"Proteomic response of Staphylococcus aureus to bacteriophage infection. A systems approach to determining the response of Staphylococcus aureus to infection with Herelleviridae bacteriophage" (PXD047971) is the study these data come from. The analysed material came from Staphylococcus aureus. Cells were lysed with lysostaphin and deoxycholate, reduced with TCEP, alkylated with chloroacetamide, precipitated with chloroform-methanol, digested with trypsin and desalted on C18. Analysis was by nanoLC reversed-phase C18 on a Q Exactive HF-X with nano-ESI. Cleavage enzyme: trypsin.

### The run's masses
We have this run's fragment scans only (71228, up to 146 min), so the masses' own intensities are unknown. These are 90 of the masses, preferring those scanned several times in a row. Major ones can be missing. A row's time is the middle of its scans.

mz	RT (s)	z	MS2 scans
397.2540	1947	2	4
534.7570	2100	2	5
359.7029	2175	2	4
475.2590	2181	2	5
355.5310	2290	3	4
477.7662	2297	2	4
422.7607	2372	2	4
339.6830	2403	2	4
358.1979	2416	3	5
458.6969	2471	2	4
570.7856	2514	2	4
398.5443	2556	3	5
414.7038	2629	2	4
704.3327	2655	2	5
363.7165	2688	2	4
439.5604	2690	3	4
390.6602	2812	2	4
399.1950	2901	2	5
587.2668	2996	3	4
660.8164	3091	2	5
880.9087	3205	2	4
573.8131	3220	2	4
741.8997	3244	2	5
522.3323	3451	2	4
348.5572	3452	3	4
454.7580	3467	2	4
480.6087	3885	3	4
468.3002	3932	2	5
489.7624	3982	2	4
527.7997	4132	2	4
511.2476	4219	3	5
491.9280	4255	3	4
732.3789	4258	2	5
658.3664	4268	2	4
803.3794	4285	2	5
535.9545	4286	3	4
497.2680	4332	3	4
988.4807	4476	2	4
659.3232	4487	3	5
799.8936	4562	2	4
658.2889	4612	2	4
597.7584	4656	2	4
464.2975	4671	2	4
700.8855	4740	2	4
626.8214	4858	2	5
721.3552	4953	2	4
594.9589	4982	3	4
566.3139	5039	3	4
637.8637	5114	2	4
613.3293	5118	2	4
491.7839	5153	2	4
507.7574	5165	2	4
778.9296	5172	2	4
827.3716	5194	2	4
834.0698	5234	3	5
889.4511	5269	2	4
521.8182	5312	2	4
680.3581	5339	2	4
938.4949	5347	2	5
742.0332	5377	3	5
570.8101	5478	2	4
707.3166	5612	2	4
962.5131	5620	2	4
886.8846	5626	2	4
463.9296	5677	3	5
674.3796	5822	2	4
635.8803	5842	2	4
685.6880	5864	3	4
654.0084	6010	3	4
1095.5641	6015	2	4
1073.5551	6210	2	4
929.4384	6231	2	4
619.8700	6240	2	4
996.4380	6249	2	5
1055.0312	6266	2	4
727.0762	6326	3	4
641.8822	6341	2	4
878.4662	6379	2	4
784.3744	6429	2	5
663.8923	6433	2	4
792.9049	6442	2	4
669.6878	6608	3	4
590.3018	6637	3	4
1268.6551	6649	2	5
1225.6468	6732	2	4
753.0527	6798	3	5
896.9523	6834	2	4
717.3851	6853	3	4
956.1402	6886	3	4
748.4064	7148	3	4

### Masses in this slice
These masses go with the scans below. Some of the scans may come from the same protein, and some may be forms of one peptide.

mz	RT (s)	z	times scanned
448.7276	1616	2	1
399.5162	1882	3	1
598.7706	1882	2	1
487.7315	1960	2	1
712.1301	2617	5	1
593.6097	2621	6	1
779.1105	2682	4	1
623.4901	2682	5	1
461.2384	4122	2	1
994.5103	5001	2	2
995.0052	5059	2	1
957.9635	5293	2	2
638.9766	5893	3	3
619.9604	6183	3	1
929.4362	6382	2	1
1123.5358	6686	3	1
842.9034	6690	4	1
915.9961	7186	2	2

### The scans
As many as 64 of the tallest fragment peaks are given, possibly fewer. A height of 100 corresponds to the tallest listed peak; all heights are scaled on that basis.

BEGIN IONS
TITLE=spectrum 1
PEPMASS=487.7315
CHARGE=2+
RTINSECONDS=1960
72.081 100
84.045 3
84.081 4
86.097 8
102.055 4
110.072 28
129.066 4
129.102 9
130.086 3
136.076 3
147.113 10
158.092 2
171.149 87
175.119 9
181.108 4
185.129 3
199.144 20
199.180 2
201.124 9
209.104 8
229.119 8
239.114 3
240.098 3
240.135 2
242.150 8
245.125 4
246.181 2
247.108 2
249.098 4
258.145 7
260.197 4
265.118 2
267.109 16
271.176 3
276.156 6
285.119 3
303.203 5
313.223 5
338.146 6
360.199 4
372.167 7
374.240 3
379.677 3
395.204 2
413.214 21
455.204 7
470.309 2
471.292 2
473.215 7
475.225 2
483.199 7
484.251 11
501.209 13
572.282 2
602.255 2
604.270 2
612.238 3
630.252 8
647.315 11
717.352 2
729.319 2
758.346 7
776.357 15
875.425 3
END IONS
Assigned peaks:
84.05 → E-H2O immonium
86.10 → L/I immonium
102.06 → a1
158.09 → y1-NH3
175.12 → y1
240.10 → b2-H2O
360.20 → y3
475.23 → y4
604.27 → y5
717.35 → y6
Candidate peptides:
* EQLEDGQR (prob. 80%)
Probably mixed in: VVEYAHEK, charge 2, m/z 487.75; its peaks: y1 147.11, b2 199.14, y2 276.16, y3 413.21, y4 484.25, y5 647.32, y6 776.36, y7 875.43

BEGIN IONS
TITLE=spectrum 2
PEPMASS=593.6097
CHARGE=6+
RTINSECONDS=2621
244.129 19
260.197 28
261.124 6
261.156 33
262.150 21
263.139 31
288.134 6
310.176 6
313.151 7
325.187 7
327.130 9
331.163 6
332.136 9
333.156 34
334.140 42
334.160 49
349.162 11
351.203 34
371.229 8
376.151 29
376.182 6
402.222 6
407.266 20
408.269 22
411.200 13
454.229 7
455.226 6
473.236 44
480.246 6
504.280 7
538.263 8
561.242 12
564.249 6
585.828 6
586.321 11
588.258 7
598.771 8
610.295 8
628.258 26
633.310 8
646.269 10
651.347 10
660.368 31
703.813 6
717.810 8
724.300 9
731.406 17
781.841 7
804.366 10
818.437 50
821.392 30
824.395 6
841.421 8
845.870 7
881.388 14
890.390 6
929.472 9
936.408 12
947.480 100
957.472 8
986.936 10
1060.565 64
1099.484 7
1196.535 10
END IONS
Assigned peaks:
244.13 → y2-NH3
261.16 → y2
313.15 → internal-DKS-H2O
325.19 → internal-PNI
327.13 → internal-DPN
331.16 → internal-DKS
349.16 → internal-PNH
371.23 → internal-IEK
376.15 → internal-PYD
376.18 → y3
411.20 → y7++
454.23 → internal-PNIE
455.23 → y4-H2O
473.24 → y4
561.24 → internal-PNHPD
598.77 → y10++
610.30 → y5
628.26 → b6-H2O
633.31 → internal-PAHQQA
646.27 → b6
717.81 → b13-H2O++
781.84 → b14-H2O++
804.37 → y7-NH3
821.39 → y7
845.87 → b15-H2O++
881.39 → b16-H2O++
890.39 → b16++
986.94 → b18-H2O++
1099.48 → y9
1196.54 → y10
Candidate peptides:
* EADKSDEKDEPAHQQAPNIEKPYDPNHPDNK (prob. 90%)

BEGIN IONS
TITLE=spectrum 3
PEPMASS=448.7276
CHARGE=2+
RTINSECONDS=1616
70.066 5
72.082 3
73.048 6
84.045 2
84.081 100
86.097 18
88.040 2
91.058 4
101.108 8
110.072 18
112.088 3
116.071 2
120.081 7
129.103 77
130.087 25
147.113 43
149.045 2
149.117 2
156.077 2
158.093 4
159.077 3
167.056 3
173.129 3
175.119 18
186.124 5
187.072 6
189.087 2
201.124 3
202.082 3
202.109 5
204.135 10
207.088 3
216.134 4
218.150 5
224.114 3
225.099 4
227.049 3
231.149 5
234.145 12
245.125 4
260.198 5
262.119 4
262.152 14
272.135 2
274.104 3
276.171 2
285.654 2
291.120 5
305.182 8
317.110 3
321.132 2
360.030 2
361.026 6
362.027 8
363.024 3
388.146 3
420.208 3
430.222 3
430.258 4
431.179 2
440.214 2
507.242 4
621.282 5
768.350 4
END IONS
Assigned peaks:
84.08 → K-NH3 immonium
88.04 → D immonium
101.11 → a1
120.08 → F immonium
129.10 → y1-H2O
130.09 → y1-NH3
147.11 → y1
216.13 → y2-H2O
234.15 → y2
274.10 → internal-SDA
276.17 → b2
305.18 → y3
317.11 → internal-NSD
388.15 → internal-NSDA
420.21 → y4
440.21 → precursor-NH3++
507.24 → y5
621.28 → y6
768.35 → y7
Candidate peptides:
* KFNSDASK (prob. 99%)

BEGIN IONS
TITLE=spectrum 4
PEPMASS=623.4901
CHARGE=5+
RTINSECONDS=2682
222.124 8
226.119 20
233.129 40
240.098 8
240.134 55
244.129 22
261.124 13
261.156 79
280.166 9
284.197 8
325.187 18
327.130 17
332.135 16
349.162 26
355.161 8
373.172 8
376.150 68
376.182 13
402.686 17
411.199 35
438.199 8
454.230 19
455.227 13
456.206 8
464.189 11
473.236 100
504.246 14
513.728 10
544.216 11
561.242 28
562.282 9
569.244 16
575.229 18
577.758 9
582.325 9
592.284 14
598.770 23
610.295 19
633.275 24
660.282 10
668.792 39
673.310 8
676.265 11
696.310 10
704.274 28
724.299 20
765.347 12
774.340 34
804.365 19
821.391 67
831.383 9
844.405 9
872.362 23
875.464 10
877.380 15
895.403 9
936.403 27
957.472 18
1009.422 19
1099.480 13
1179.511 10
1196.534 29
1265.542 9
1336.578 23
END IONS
Relative to scan 2, the neutral mass is about 443.20 Da lighter. Recurring here: scan 2's y3, y4, y5, y7, y7++, y9, y10 and y10++. Shifted by that mass, divided by the ion's charge: that scan's b16++ to 668.79 (b12++ here).
Assigned peaks:
233.13 → internal-PY-CO
244.13 → y2-NH3
261.12 → internal-PY
261.16 → y2
325.19 → internal-PNI
327.13 → internal-DPN
349.16 → internal-PNH
355.16 → internal-DEK-H2O
373.17 → internal-DEK
376.15 → internal-PYD
376.18 → y3
402.69 → y7-NH3++
411.20 → y7++
454.23 → internal-PNIE
455.23 → y4-H2O
456.21 → y4-NH3
464.19 → internal-DPNH
473.24 → y4
504.25 → internal-KPYD
561.24 → internal-PNHPD
569.24 → b10++
575.23 → b5
582.33 → internal-PNIEK
592.28 → y5-H2O
598.77 → y10++
610.30 → y5
633.28 → b11++
660.28 → b12-NH3++
668.79 → b12++
704.27 → b6
774.34 → b14++
804.37 → y7-NH3
821.39 → y7
872.36 → b8
895.40 → b16++
1009.42 → b9
1099.48 → y9
1179.51 → y10-NH3
1196.53 → y10
1265.54 → b11
1336.58 → b12
Candidate peptides:
* SDEKDEPAHQQAPNIEKPYDPNHPDNK (prob. 99%)

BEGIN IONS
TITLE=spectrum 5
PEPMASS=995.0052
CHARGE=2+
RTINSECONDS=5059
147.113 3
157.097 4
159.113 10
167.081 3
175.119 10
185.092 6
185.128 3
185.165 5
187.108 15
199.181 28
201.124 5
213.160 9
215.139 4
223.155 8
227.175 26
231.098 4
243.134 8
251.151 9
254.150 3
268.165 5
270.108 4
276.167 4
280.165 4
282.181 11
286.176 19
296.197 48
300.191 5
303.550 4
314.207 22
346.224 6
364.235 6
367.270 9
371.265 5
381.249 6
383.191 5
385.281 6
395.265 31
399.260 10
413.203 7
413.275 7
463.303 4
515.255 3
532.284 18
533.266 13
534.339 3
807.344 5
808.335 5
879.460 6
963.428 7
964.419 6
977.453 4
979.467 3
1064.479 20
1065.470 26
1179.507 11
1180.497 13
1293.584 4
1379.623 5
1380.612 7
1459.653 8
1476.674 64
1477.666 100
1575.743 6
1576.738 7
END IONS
Assigned peaks:
157.10 → internal-GV
159.11 → internal-SV-CO
167.08 → internal-PS-H2O
175.12 → y1
185.09 → internal-PS
187.11 → internal-SV
199.18 → a2
201.12 → internal-IS
227.18 → b2
231.10 → internal-Q[Deamidated]T
268.17 → internal-SVV-H2O
276.17 → y2
282.18 → internal-ISV-H2O
286.18 → internal-SVV
296.20 → b3-H2O
300.19 → internal-ISV
314.21 → b3
385.28 → a4
395.27 → b4-H2O
399.26 → internal-ISVV
413.20 → internal-PSID
413.28 → b4
515.26 → y4-H2O
533.27 → y4
808.34 → y6
964.42 → y8
1065.47 → y9
1180.50 → y10
1293.58 → y11
1380.61 → y12
1459.65 → y13-H2O
1477.67 → y13
1576.74 → y14
Candidate peptides:
* LISVVPSIDTGVC[Carbamidomethyl]DQQ[Deamidated]TR (prob. 45%)
* LISVVPSIDTGVC[Carbamidomethyl]DQ[Deamidated]QTR (prob. 40%)

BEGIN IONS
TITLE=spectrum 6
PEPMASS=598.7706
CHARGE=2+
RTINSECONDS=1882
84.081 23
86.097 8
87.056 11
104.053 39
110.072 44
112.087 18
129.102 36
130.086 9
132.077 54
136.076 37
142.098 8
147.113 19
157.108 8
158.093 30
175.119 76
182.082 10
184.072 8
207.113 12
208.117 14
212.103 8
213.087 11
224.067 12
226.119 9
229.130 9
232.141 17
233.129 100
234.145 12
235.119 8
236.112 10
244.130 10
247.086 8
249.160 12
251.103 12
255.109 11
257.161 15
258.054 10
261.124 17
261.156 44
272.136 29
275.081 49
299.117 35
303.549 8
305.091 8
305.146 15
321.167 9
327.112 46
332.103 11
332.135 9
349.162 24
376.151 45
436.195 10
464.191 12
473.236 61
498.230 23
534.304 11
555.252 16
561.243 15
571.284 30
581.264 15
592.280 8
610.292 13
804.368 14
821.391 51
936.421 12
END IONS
Relative to scan 4, the neutral mass is about 1916.89 Da lighter. Recurring here: that scan's y2, y4, y5 and y7.
Assigned peaks:
84.08 → K-NH3 immonium
87.06 → N immonium
110.07 → H immonium
129.10 → y1-H2O
130.09 → y1-NH3
136.08 → Y immonium
147.11 → y1
233.13 → a2
244.13 → y2-NH3
261.12 → b2
261.16 → y2
349.16 → internal-PNH
376.15 → b3
464.19 → internal-DPNH
473.24 → y4
561.24 → internal-PNHPD
592.28 → y5-H2O
610.29 → y5
804.37 → y7-NH3
821.39 → y7
936.42 → y8
Candidate peptides:
* PYDPNHPDNK (prob. 99%)

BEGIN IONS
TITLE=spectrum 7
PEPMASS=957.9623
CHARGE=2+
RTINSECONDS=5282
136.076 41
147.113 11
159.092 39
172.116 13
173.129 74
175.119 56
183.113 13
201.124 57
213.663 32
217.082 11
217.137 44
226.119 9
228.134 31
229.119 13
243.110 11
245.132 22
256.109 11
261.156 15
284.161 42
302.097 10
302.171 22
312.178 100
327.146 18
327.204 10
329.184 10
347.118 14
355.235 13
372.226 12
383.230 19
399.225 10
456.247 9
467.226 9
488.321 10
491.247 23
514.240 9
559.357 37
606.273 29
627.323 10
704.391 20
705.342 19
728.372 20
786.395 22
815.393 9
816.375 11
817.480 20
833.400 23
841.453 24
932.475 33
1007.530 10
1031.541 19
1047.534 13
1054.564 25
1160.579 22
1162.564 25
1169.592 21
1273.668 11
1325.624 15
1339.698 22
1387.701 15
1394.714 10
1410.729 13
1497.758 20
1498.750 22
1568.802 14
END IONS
Assigned peaks:
159.09 → W immonium
175.12 → y1
284.16 → internal-TLS-H2O
302.17 → internal-TLS
312.18 → y2
327.20 → internal-NVI
329.18 → internal-SAGL
347.12 → b2
514.24 → y4
627.32 → y5
728.37 → y6
841.45 → y7
1054.56 → y9
1169.59 → y10
1339.70 → y12
1410.73 → y13
1497.76 → y14
1498.75 → y14 M+1
1568.80 → y15
Candidate peptides:
* WC[Carbamidomethyl]ASAGLDNVITLSDHR (prob. 99%)

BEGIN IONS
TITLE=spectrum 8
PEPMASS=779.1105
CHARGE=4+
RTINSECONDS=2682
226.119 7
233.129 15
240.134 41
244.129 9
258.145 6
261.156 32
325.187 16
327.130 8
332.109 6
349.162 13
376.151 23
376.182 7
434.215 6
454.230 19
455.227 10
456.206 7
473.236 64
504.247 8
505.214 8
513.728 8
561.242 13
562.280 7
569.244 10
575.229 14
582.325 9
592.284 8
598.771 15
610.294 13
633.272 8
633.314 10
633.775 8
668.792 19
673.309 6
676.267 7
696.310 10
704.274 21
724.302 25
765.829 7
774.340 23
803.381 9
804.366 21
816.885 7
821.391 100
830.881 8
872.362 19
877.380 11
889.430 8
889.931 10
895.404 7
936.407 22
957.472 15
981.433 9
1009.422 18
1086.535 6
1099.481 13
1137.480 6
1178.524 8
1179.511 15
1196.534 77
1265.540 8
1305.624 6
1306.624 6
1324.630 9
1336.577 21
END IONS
Same neutral mass as scan 4, at another charge and at about the same time. Recurring here: scan 4's y2, y3, y4, y5, y7, y9, y10 and y10++.
Assigned peaks:
240.13 → internal-EK-H2O
244.13 → y2-NH3
258.15 → internal-EK
261.16 → y2
325.19 → internal-PNI
327.13 → internal-DPN
332.11 → b3
349.16 → internal-PNH
376.15 → internal-PYD
376.18 → y3
434.22 → internal-PAHQ
454.23 → internal-PNIE
455.23 → y4-H2O
456.21 → y4-NH3
473.24 → y4
504.25 → internal-KPYD
505.21 → b9++
561.24 → internal-PNHPD
569.24 → b10++
575.23 → b5
582.33 → internal-PNIEK
592.28 → y5-H2O
598.77 → y10++
610.29 → y5
633.27 → b11++
633.31 → internal-PAHQQA
633.78 → b11++ M+1
668.79 → b12++
704.27 → b6
724.30 → internal-PYDPNH
765.83 → b14-NH3++
774.34 → b14++
803.38 → y7-H2O
804.37 → y7-NH3
821.39 → y7
830.88 → b15++
872.36 → b8
889.43 → y15++
889.93 → y15++ M+1
895.40 → b16++
981.43 → a9
1009.42 → b9
1099.48 → y9
1137.48 → b10
1178.52 → y10-H2O
1179.51 → y10-NH3
1196.53 → y10
1265.54 → b11
1306.62 → y11-H2O
1324.63 → y11
1336.58 → b12
Candidate peptides:
* SDEKDEPAHQQAPNIEKPYDPNHPDNK (prob. 99%)

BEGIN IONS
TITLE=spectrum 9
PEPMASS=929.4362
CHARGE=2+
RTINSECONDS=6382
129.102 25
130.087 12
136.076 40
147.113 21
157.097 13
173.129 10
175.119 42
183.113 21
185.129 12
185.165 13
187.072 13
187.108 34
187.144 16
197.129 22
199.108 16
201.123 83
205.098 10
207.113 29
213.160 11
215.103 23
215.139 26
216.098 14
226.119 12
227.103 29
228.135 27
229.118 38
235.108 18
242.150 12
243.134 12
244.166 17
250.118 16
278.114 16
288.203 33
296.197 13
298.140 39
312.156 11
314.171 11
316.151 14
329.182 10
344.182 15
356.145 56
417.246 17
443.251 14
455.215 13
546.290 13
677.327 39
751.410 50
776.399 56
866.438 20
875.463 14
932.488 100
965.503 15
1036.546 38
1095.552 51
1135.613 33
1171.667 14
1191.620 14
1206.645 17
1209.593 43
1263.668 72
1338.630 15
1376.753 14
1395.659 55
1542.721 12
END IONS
Assigned peaks:
129.10 → internal-GV-CO
136.08 → Y immonium
157.10 → internal-GV
175.12 → y1
187.07 → internal-GE
201.12 → a2
205.10 → internal-FG
207.11 → internal-SF-CO
215.14 → internal-EL-CO
229.12 → b2
235.11 → internal-SF
243.13 → internal-EL
250.12 → internal-NY-CO
278.11 → internal-NY
288.20 → y2
298.14 → b3-H2O
316.15 → b3
417.25 → y3
546.29 → y4
677.33 → y5
776.40 → y6
875.46 → y7
932.49 → y8
1095.55 → y9
1209.59 → y10
1338.63 → y11
1395.66 → y12
1542.72 → y13
Candidate peptides:
* DLSFGENYGVVMEELR (prob. 99%)

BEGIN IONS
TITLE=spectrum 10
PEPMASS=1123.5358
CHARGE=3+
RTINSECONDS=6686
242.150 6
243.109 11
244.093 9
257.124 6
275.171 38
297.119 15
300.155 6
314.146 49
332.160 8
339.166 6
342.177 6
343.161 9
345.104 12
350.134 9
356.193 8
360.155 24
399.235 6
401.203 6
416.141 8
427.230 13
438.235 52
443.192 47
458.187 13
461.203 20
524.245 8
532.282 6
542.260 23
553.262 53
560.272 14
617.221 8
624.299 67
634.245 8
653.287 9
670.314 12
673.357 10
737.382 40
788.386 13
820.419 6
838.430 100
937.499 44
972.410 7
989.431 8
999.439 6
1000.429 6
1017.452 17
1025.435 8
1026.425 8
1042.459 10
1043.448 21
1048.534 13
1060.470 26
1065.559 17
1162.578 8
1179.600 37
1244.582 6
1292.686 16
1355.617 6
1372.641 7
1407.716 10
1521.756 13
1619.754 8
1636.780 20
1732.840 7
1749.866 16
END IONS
Assigned peaks:
242.15 → internal-QI
243.11 → internal-NQ
244.09 → internal-NE
257.12 → internal-QQ
275.17 → y3
297.12 → b3-NH3
300.16 → internal-LAD
314.15 → b3
342.18 → internal-NQV
343.16 → internal-LDN
345.10 → internal-DND
350.13 → internal-ADY
356.19 → internal-QIN
360.16 → internal-PDF
399.24 → a4
401.20 → internal-TLAD
416.14 → internal-NEGD
427.23 → b4
438.24 → y4
458.19 → internal-LDND
461.20 → internal-PDFT
524.25 → b5-NH3
553.26 → y5
560.27 → internal-PDFTV
624.30 → y6
653.29 → b6-NH3
670.31 → b6
673.36 → internal-PDFTVL
737.38 → y7
820.42 → y8-H2O
838.43 → y8
937.50 → y9
972.41 → b9-NH3
989.43 → b9
1042.46 → b10-H2O
1043.45 → b10-NH3
1048.53 → y10-NH3
1060.47 → b10
1065.56 → y10
1162.58 → y11-NH3
1179.60 → y11
1292.69 → y12
1407.72 → y13
1521.76 → y14
1636.78 → y15
1749.87 → y16
Candidate peptides:
* GQQINEGDFAPDFTVLDNDLNQVTLADYAGK (prob. 99%)

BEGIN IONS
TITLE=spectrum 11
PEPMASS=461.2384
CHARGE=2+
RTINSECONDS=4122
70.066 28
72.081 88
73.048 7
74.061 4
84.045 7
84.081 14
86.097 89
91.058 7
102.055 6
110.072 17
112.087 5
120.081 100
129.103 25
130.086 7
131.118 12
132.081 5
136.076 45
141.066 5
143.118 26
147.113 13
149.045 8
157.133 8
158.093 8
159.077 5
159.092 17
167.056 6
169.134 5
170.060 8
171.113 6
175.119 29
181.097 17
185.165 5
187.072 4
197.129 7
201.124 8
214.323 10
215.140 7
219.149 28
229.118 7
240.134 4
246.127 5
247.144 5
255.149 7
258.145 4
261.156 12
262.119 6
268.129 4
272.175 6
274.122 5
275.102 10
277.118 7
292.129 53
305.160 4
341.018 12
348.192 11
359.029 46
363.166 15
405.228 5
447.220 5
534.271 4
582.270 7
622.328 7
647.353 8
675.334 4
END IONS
Assigned peaks:
72.08 → V immonium
84.08 → K-NH3 immonium
86.10 → L/I immonium
120.08 → F immonium
129.10 → y1-H2O
130.09 → y1-NH3
147.11 → y1
219.15 → a2
247.14 → b2
261.16 → y2
447.22 → y4
675.33 → y6
Candidate peptides:
* FVLDADNK (prob. 50%)

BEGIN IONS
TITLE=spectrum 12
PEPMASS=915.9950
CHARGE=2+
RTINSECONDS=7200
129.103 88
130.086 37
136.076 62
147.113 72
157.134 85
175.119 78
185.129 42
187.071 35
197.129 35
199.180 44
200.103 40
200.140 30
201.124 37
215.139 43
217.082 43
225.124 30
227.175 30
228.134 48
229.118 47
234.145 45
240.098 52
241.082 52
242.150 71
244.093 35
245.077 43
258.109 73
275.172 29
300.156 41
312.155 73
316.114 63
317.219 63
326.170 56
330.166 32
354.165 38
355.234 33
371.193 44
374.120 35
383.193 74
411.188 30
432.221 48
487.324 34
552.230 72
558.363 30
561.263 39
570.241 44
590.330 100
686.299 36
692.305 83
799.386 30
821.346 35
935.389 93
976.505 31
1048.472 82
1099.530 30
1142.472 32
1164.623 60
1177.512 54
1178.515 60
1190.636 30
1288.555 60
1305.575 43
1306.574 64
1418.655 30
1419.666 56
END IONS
Assigned peaks:
129.10 → y1-H2O
130.09 → y1-NH3
147.11 → y1
241.08 → b2-H2O
275.17 → y2
316.11 → b3
411.19 → b4-H2O
590.33 → y5
976.51 → y9
1190.64 → y11
Candidate peptides:
* EEGIVLTISADLPFAQK (prob. 90%)

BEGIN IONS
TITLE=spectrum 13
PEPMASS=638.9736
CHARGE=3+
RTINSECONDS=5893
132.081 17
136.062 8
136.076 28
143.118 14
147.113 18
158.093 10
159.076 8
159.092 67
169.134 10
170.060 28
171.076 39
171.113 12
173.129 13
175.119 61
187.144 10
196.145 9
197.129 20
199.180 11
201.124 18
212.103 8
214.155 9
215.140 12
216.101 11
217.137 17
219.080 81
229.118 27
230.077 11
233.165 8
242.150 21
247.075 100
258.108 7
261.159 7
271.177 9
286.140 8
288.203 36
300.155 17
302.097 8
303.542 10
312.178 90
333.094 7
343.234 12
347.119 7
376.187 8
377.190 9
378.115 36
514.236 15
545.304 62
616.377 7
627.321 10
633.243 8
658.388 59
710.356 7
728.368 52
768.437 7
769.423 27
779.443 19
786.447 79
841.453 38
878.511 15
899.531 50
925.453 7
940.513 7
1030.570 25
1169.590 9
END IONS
The same neutral mass as scan 7, in a different charge state, but 10 min later. Recurring here: scan 7's b2, y1, y2, y4, y5, y6, y7 and y10.
Assigned peaks:
158.09 → y1-NH3
159.09 → W immonium
175.12 → y1
242.15 → internal-AGL
286.14 → internal-GLD
312.18 → y2
347.12 → b2
514.24 → y4
627.32 → y5
633.24 → b6
710.36 → y6-H2O
728.37 → y6
841.45 → y7
940.51 → y8
1169.59 → y10
Candidate peptides:
* WC[Carbamidomethyl]ASAGLDNVITLSDHR (prob. 99%)

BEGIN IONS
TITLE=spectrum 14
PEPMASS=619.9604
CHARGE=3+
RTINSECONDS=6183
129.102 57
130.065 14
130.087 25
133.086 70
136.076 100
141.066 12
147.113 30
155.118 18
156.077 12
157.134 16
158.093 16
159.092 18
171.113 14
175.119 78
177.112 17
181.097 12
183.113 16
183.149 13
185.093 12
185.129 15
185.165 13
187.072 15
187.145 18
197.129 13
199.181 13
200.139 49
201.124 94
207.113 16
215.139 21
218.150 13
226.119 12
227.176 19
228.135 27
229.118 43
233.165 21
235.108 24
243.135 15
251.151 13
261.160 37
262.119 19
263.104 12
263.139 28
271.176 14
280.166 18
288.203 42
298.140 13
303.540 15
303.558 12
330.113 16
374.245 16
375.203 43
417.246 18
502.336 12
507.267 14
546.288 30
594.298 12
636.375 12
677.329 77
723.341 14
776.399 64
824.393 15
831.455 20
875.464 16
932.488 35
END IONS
Same neutral mass as scan 9, at another charge, but 3 min earlier. Shared peaks include that scan's y1, y2, y3, y4, y5, y6, y7 and y8.
Assigned peaks:
136.08 → Y immonium
158.09 → y1-NH3
175.12 → y1
201.12 → a2
229.12 → b2
271.18 → y2-NH3
288.20 → y2
298.14 → b3-H2O
417.25 → y3
546.29 → y4
677.33 → y5
776.40 → y6
875.46 → y7
932.49 → y8
Candidate peptides:
* DLSFGENYGVVMEELR (prob. 99%)

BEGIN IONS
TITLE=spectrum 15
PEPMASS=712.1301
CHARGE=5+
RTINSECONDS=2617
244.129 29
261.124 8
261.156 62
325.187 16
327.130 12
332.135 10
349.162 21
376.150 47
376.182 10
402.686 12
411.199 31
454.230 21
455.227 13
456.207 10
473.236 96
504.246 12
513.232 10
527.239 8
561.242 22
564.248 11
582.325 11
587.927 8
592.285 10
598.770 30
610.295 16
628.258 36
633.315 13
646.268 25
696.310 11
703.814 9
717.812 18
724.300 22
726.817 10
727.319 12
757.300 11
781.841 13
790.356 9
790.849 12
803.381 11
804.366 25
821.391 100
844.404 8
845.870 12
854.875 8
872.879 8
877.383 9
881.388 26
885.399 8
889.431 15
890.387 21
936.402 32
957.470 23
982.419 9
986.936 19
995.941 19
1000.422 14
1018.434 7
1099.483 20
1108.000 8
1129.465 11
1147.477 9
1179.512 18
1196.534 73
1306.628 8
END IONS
The same neutral mass as scan 2, in a different charge state and at about the same time. The peaks in common include scan 2's y3, y4, y5, y7, y7++, y9, y10 and y10++.
Assigned peaks:
244.13 → y2-NH3
261.12 → internal-PY
261.16 → y2
325.19 → internal-PNI
327.13 → internal-DPN
349.16 → internal-PNH
376.15 → internal-PYD
376.18 → y3
402.69 → y7-NH3++
411.20 → y7++
454.23 → internal-PNIE
455.23 → y4-H2O
456.21 → y4-NH3
473.24 → y4
504.25 → internal-KPYD
513.23 → b5-H2O
561.24 → internal-PNHPD
582.33 → internal-PNIEK
592.29 → y5-H2O
598.77 → y10++
610.30 → y5
628.26 → b6-H2O
633.32 → internal-PAHQQA
646.27 → b6
717.81 → b13-H2O++
726.82 → b13++
727.32 → b13++ M+1
757.30 → b7-H2O
781.84 → b14-H2O++
790.85 → b14++
803.38 → y7-H2O
804.37 → y7-NH3
821.39 → y7
845.87 → b15-H2O++
854.88 → b15++
881.39 → b16-H2O++
889.43 → y15++
890.39 → b16++
986.94 → b18-H2O++
995.94 → b18++
1000.42 → b9-H2O
1018.43 → b9
1099.48 → y9
1108.00 → b20-H2O++
1129.47 → b10-H2O
1147.48 → b10
1179.51 → y10-NH3
1196.53 → y10
1306.63 → y11-H2O
Candidate peptides:
* EADKSDEKDEPAHQQAPNIEKPYDPNHPDNK (prob. 99%)

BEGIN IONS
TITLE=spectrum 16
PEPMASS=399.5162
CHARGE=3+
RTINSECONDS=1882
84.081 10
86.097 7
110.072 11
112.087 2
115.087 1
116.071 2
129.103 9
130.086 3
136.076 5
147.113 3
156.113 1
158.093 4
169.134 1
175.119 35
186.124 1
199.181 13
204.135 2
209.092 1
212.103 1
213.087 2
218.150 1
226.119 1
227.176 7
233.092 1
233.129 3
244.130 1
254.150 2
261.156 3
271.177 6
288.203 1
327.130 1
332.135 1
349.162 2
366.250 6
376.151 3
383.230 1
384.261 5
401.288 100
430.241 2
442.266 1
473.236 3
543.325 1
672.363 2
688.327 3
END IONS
The same neutral mass as scan 6, in a different charge state and at about the same time. The peaks in common include scan 6's b3, y1, y2 and y4.
Assigned peaks:
84.08 → K-NH3 immonium
110.07 → H immonium
129.10 → y1-H2O
130.09 → y1-NH3
136.08 → Y immonium
147.11 → y1
233.13 → a2
244.13 → y2-NH3
261.16 → y2
376.15 → b3
473.24 → y4
Candidate peptides:
* PYDPNHPDNK (prob. 65%)

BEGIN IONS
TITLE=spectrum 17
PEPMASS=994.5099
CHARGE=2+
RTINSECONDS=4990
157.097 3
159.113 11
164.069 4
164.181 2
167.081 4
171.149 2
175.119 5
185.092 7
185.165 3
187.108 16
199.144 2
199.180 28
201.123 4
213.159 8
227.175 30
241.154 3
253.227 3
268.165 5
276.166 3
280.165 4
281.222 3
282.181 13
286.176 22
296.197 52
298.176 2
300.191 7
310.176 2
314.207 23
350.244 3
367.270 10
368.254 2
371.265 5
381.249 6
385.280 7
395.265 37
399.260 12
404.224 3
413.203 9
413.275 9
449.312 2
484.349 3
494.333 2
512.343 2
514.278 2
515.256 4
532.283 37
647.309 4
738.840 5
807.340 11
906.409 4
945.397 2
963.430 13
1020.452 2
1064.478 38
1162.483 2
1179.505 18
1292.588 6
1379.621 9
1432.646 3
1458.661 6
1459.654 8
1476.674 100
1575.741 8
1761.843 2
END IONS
Assigned peaks:
157.10 → internal-GV
159.11 → internal-SV-CO
167.08 → internal-PS-H2O
171.15 → internal-VV-CO
175.12 → y1
185.09 → internal-PS
187.11 → internal-SV
199.14 → internal-VV
199.18 → a2
201.12 → internal-IS
227.18 → b2
268.17 → internal-SVV-H2O
276.17 → y2
280.17 → internal-PSI-H2O
282.18 → internal-ISV-H2O
286.18 → internal-SVV
296.20 → b3-H2O
298.18 → internal-PSI
300.19 → internal-ISV
314.21 → b3
385.28 → a4
395.27 → b4-H2O
399.26 → internal-ISVV
404.22 → y3
413.20 → internal-PSID
413.28 → b4
484.35 → a5
494.33 → b5-H2O
512.34 → b5
514.28 → y4-H2O
515.26 → y4-NH3
532.28 → y4
647.31 → y5
738.84 → y13++
807.34 → y6
906.41 → y7
963.43 → y8
1064.48 → y9
1162.48 → y10-NH3
1179.51 → y10
1292.59 → y11
1379.62 → y12
1458.66 → y13-H2O
1459.65 → y13-NH3
1476.67 → y13
1575.74 → y14
1761.84 → y16
Candidate peptides:
* LISVVPSIDTGVC[Carbamidomethyl]DQQTR (prob. 99%)

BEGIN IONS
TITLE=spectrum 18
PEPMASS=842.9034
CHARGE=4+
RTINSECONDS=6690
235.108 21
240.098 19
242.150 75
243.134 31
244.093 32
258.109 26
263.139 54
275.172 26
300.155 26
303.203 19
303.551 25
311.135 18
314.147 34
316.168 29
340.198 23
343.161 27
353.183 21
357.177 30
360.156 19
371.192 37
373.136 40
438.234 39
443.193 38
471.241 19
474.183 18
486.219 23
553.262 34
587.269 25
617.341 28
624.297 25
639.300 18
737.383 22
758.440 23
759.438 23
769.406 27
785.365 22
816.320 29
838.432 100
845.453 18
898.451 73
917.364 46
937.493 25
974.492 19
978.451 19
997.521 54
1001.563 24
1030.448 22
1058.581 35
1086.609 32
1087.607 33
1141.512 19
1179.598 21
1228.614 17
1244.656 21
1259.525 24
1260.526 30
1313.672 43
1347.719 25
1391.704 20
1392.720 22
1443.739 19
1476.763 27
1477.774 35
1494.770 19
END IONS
Same neutral mass as scan 10, at another charge and at about the same time. The peaks in common include scan 10's y3, y4, y5, y6, y7, y8, y9 and y11.
Assigned peaks:
275.17 → y3
314.15 → b3
438.23 → y4
553.26 → y5
624.30 → y6
737.38 → y7
838.43 → y8
937.49 → y9
1179.60 → y11
Candidate peptides:
* GQQINEGDFAPDFTVLDNDLNQVTLADYAGK (prob. 90%)

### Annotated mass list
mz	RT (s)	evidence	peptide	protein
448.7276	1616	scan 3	KFNSDASK	tpx
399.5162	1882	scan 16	PYDPNHPDNK (uncertain)	ftsH, if the peptide is right
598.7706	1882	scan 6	PYDPNHPDNK	ftsH
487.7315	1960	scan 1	EQLEDGQR (uncertain)	ftsH, if the peptide is right
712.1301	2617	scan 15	EADKSDEKDEPAHQQAPNIEKPYDPNHPDNK	ftsH
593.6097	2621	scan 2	EADKSDEKDEPAHQQAPNIEKPYDPNHPDNK	ftsH
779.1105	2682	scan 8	SDEKDEPAHQQAPNIEKPYDPNHPDNK	ftsH
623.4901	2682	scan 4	SDEKDEPAHQQAPNIEKPYDPNHPDNK	ftsH
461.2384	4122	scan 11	FVLDADNK (uncertain)	tpx, if the peptide is right
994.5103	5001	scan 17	LISVVPSIDTGVC[Carbamidomethyl]DQQTR	tpx
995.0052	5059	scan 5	LISVVPSIDTGVC[Carbamidomethyl]DQQ[Deamidated]TR (only a guess)	tpx, if the peptide is right
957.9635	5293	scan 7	WC[Carbamidomethyl]ASAGLDNVITLSDHR	tpx
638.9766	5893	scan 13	WC[Carbamidomethyl]ASAGLDNVITLSDHR	tpx
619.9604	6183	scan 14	DLSFGENYGVVMEELR	tpx
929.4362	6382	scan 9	DLSFGENYGVVMEELR	tpx
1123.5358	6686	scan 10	GQQINEGDFAPDFTVLDNDLNQVTLADYAGK	tpx
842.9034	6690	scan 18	GQQINEGDFAPDFTVLDNDLNQVTLADYAGK	tpx
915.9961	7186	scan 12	EEGIVLTISADLPFAQK	tpx

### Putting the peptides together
- Scans 2, 4, 6, 8 and 15: 3 peptides of ATP-dependent zinc metalloprotease FtsH (ftsH, A0A0E7WS66). These scans cover residues 667-697 of its 697 residues. Scans 1 and 16 may belong here too.
- Scans 3, 7, 9, 10, 12, 13, 14, 17 and 18: 6 peptides of Thiol peroxidase (tpx, X5E3L6). These scans cover residues 15-45, 48-90 and 92-124 of its 164 residues. Scans 5 and 11 may belong here too.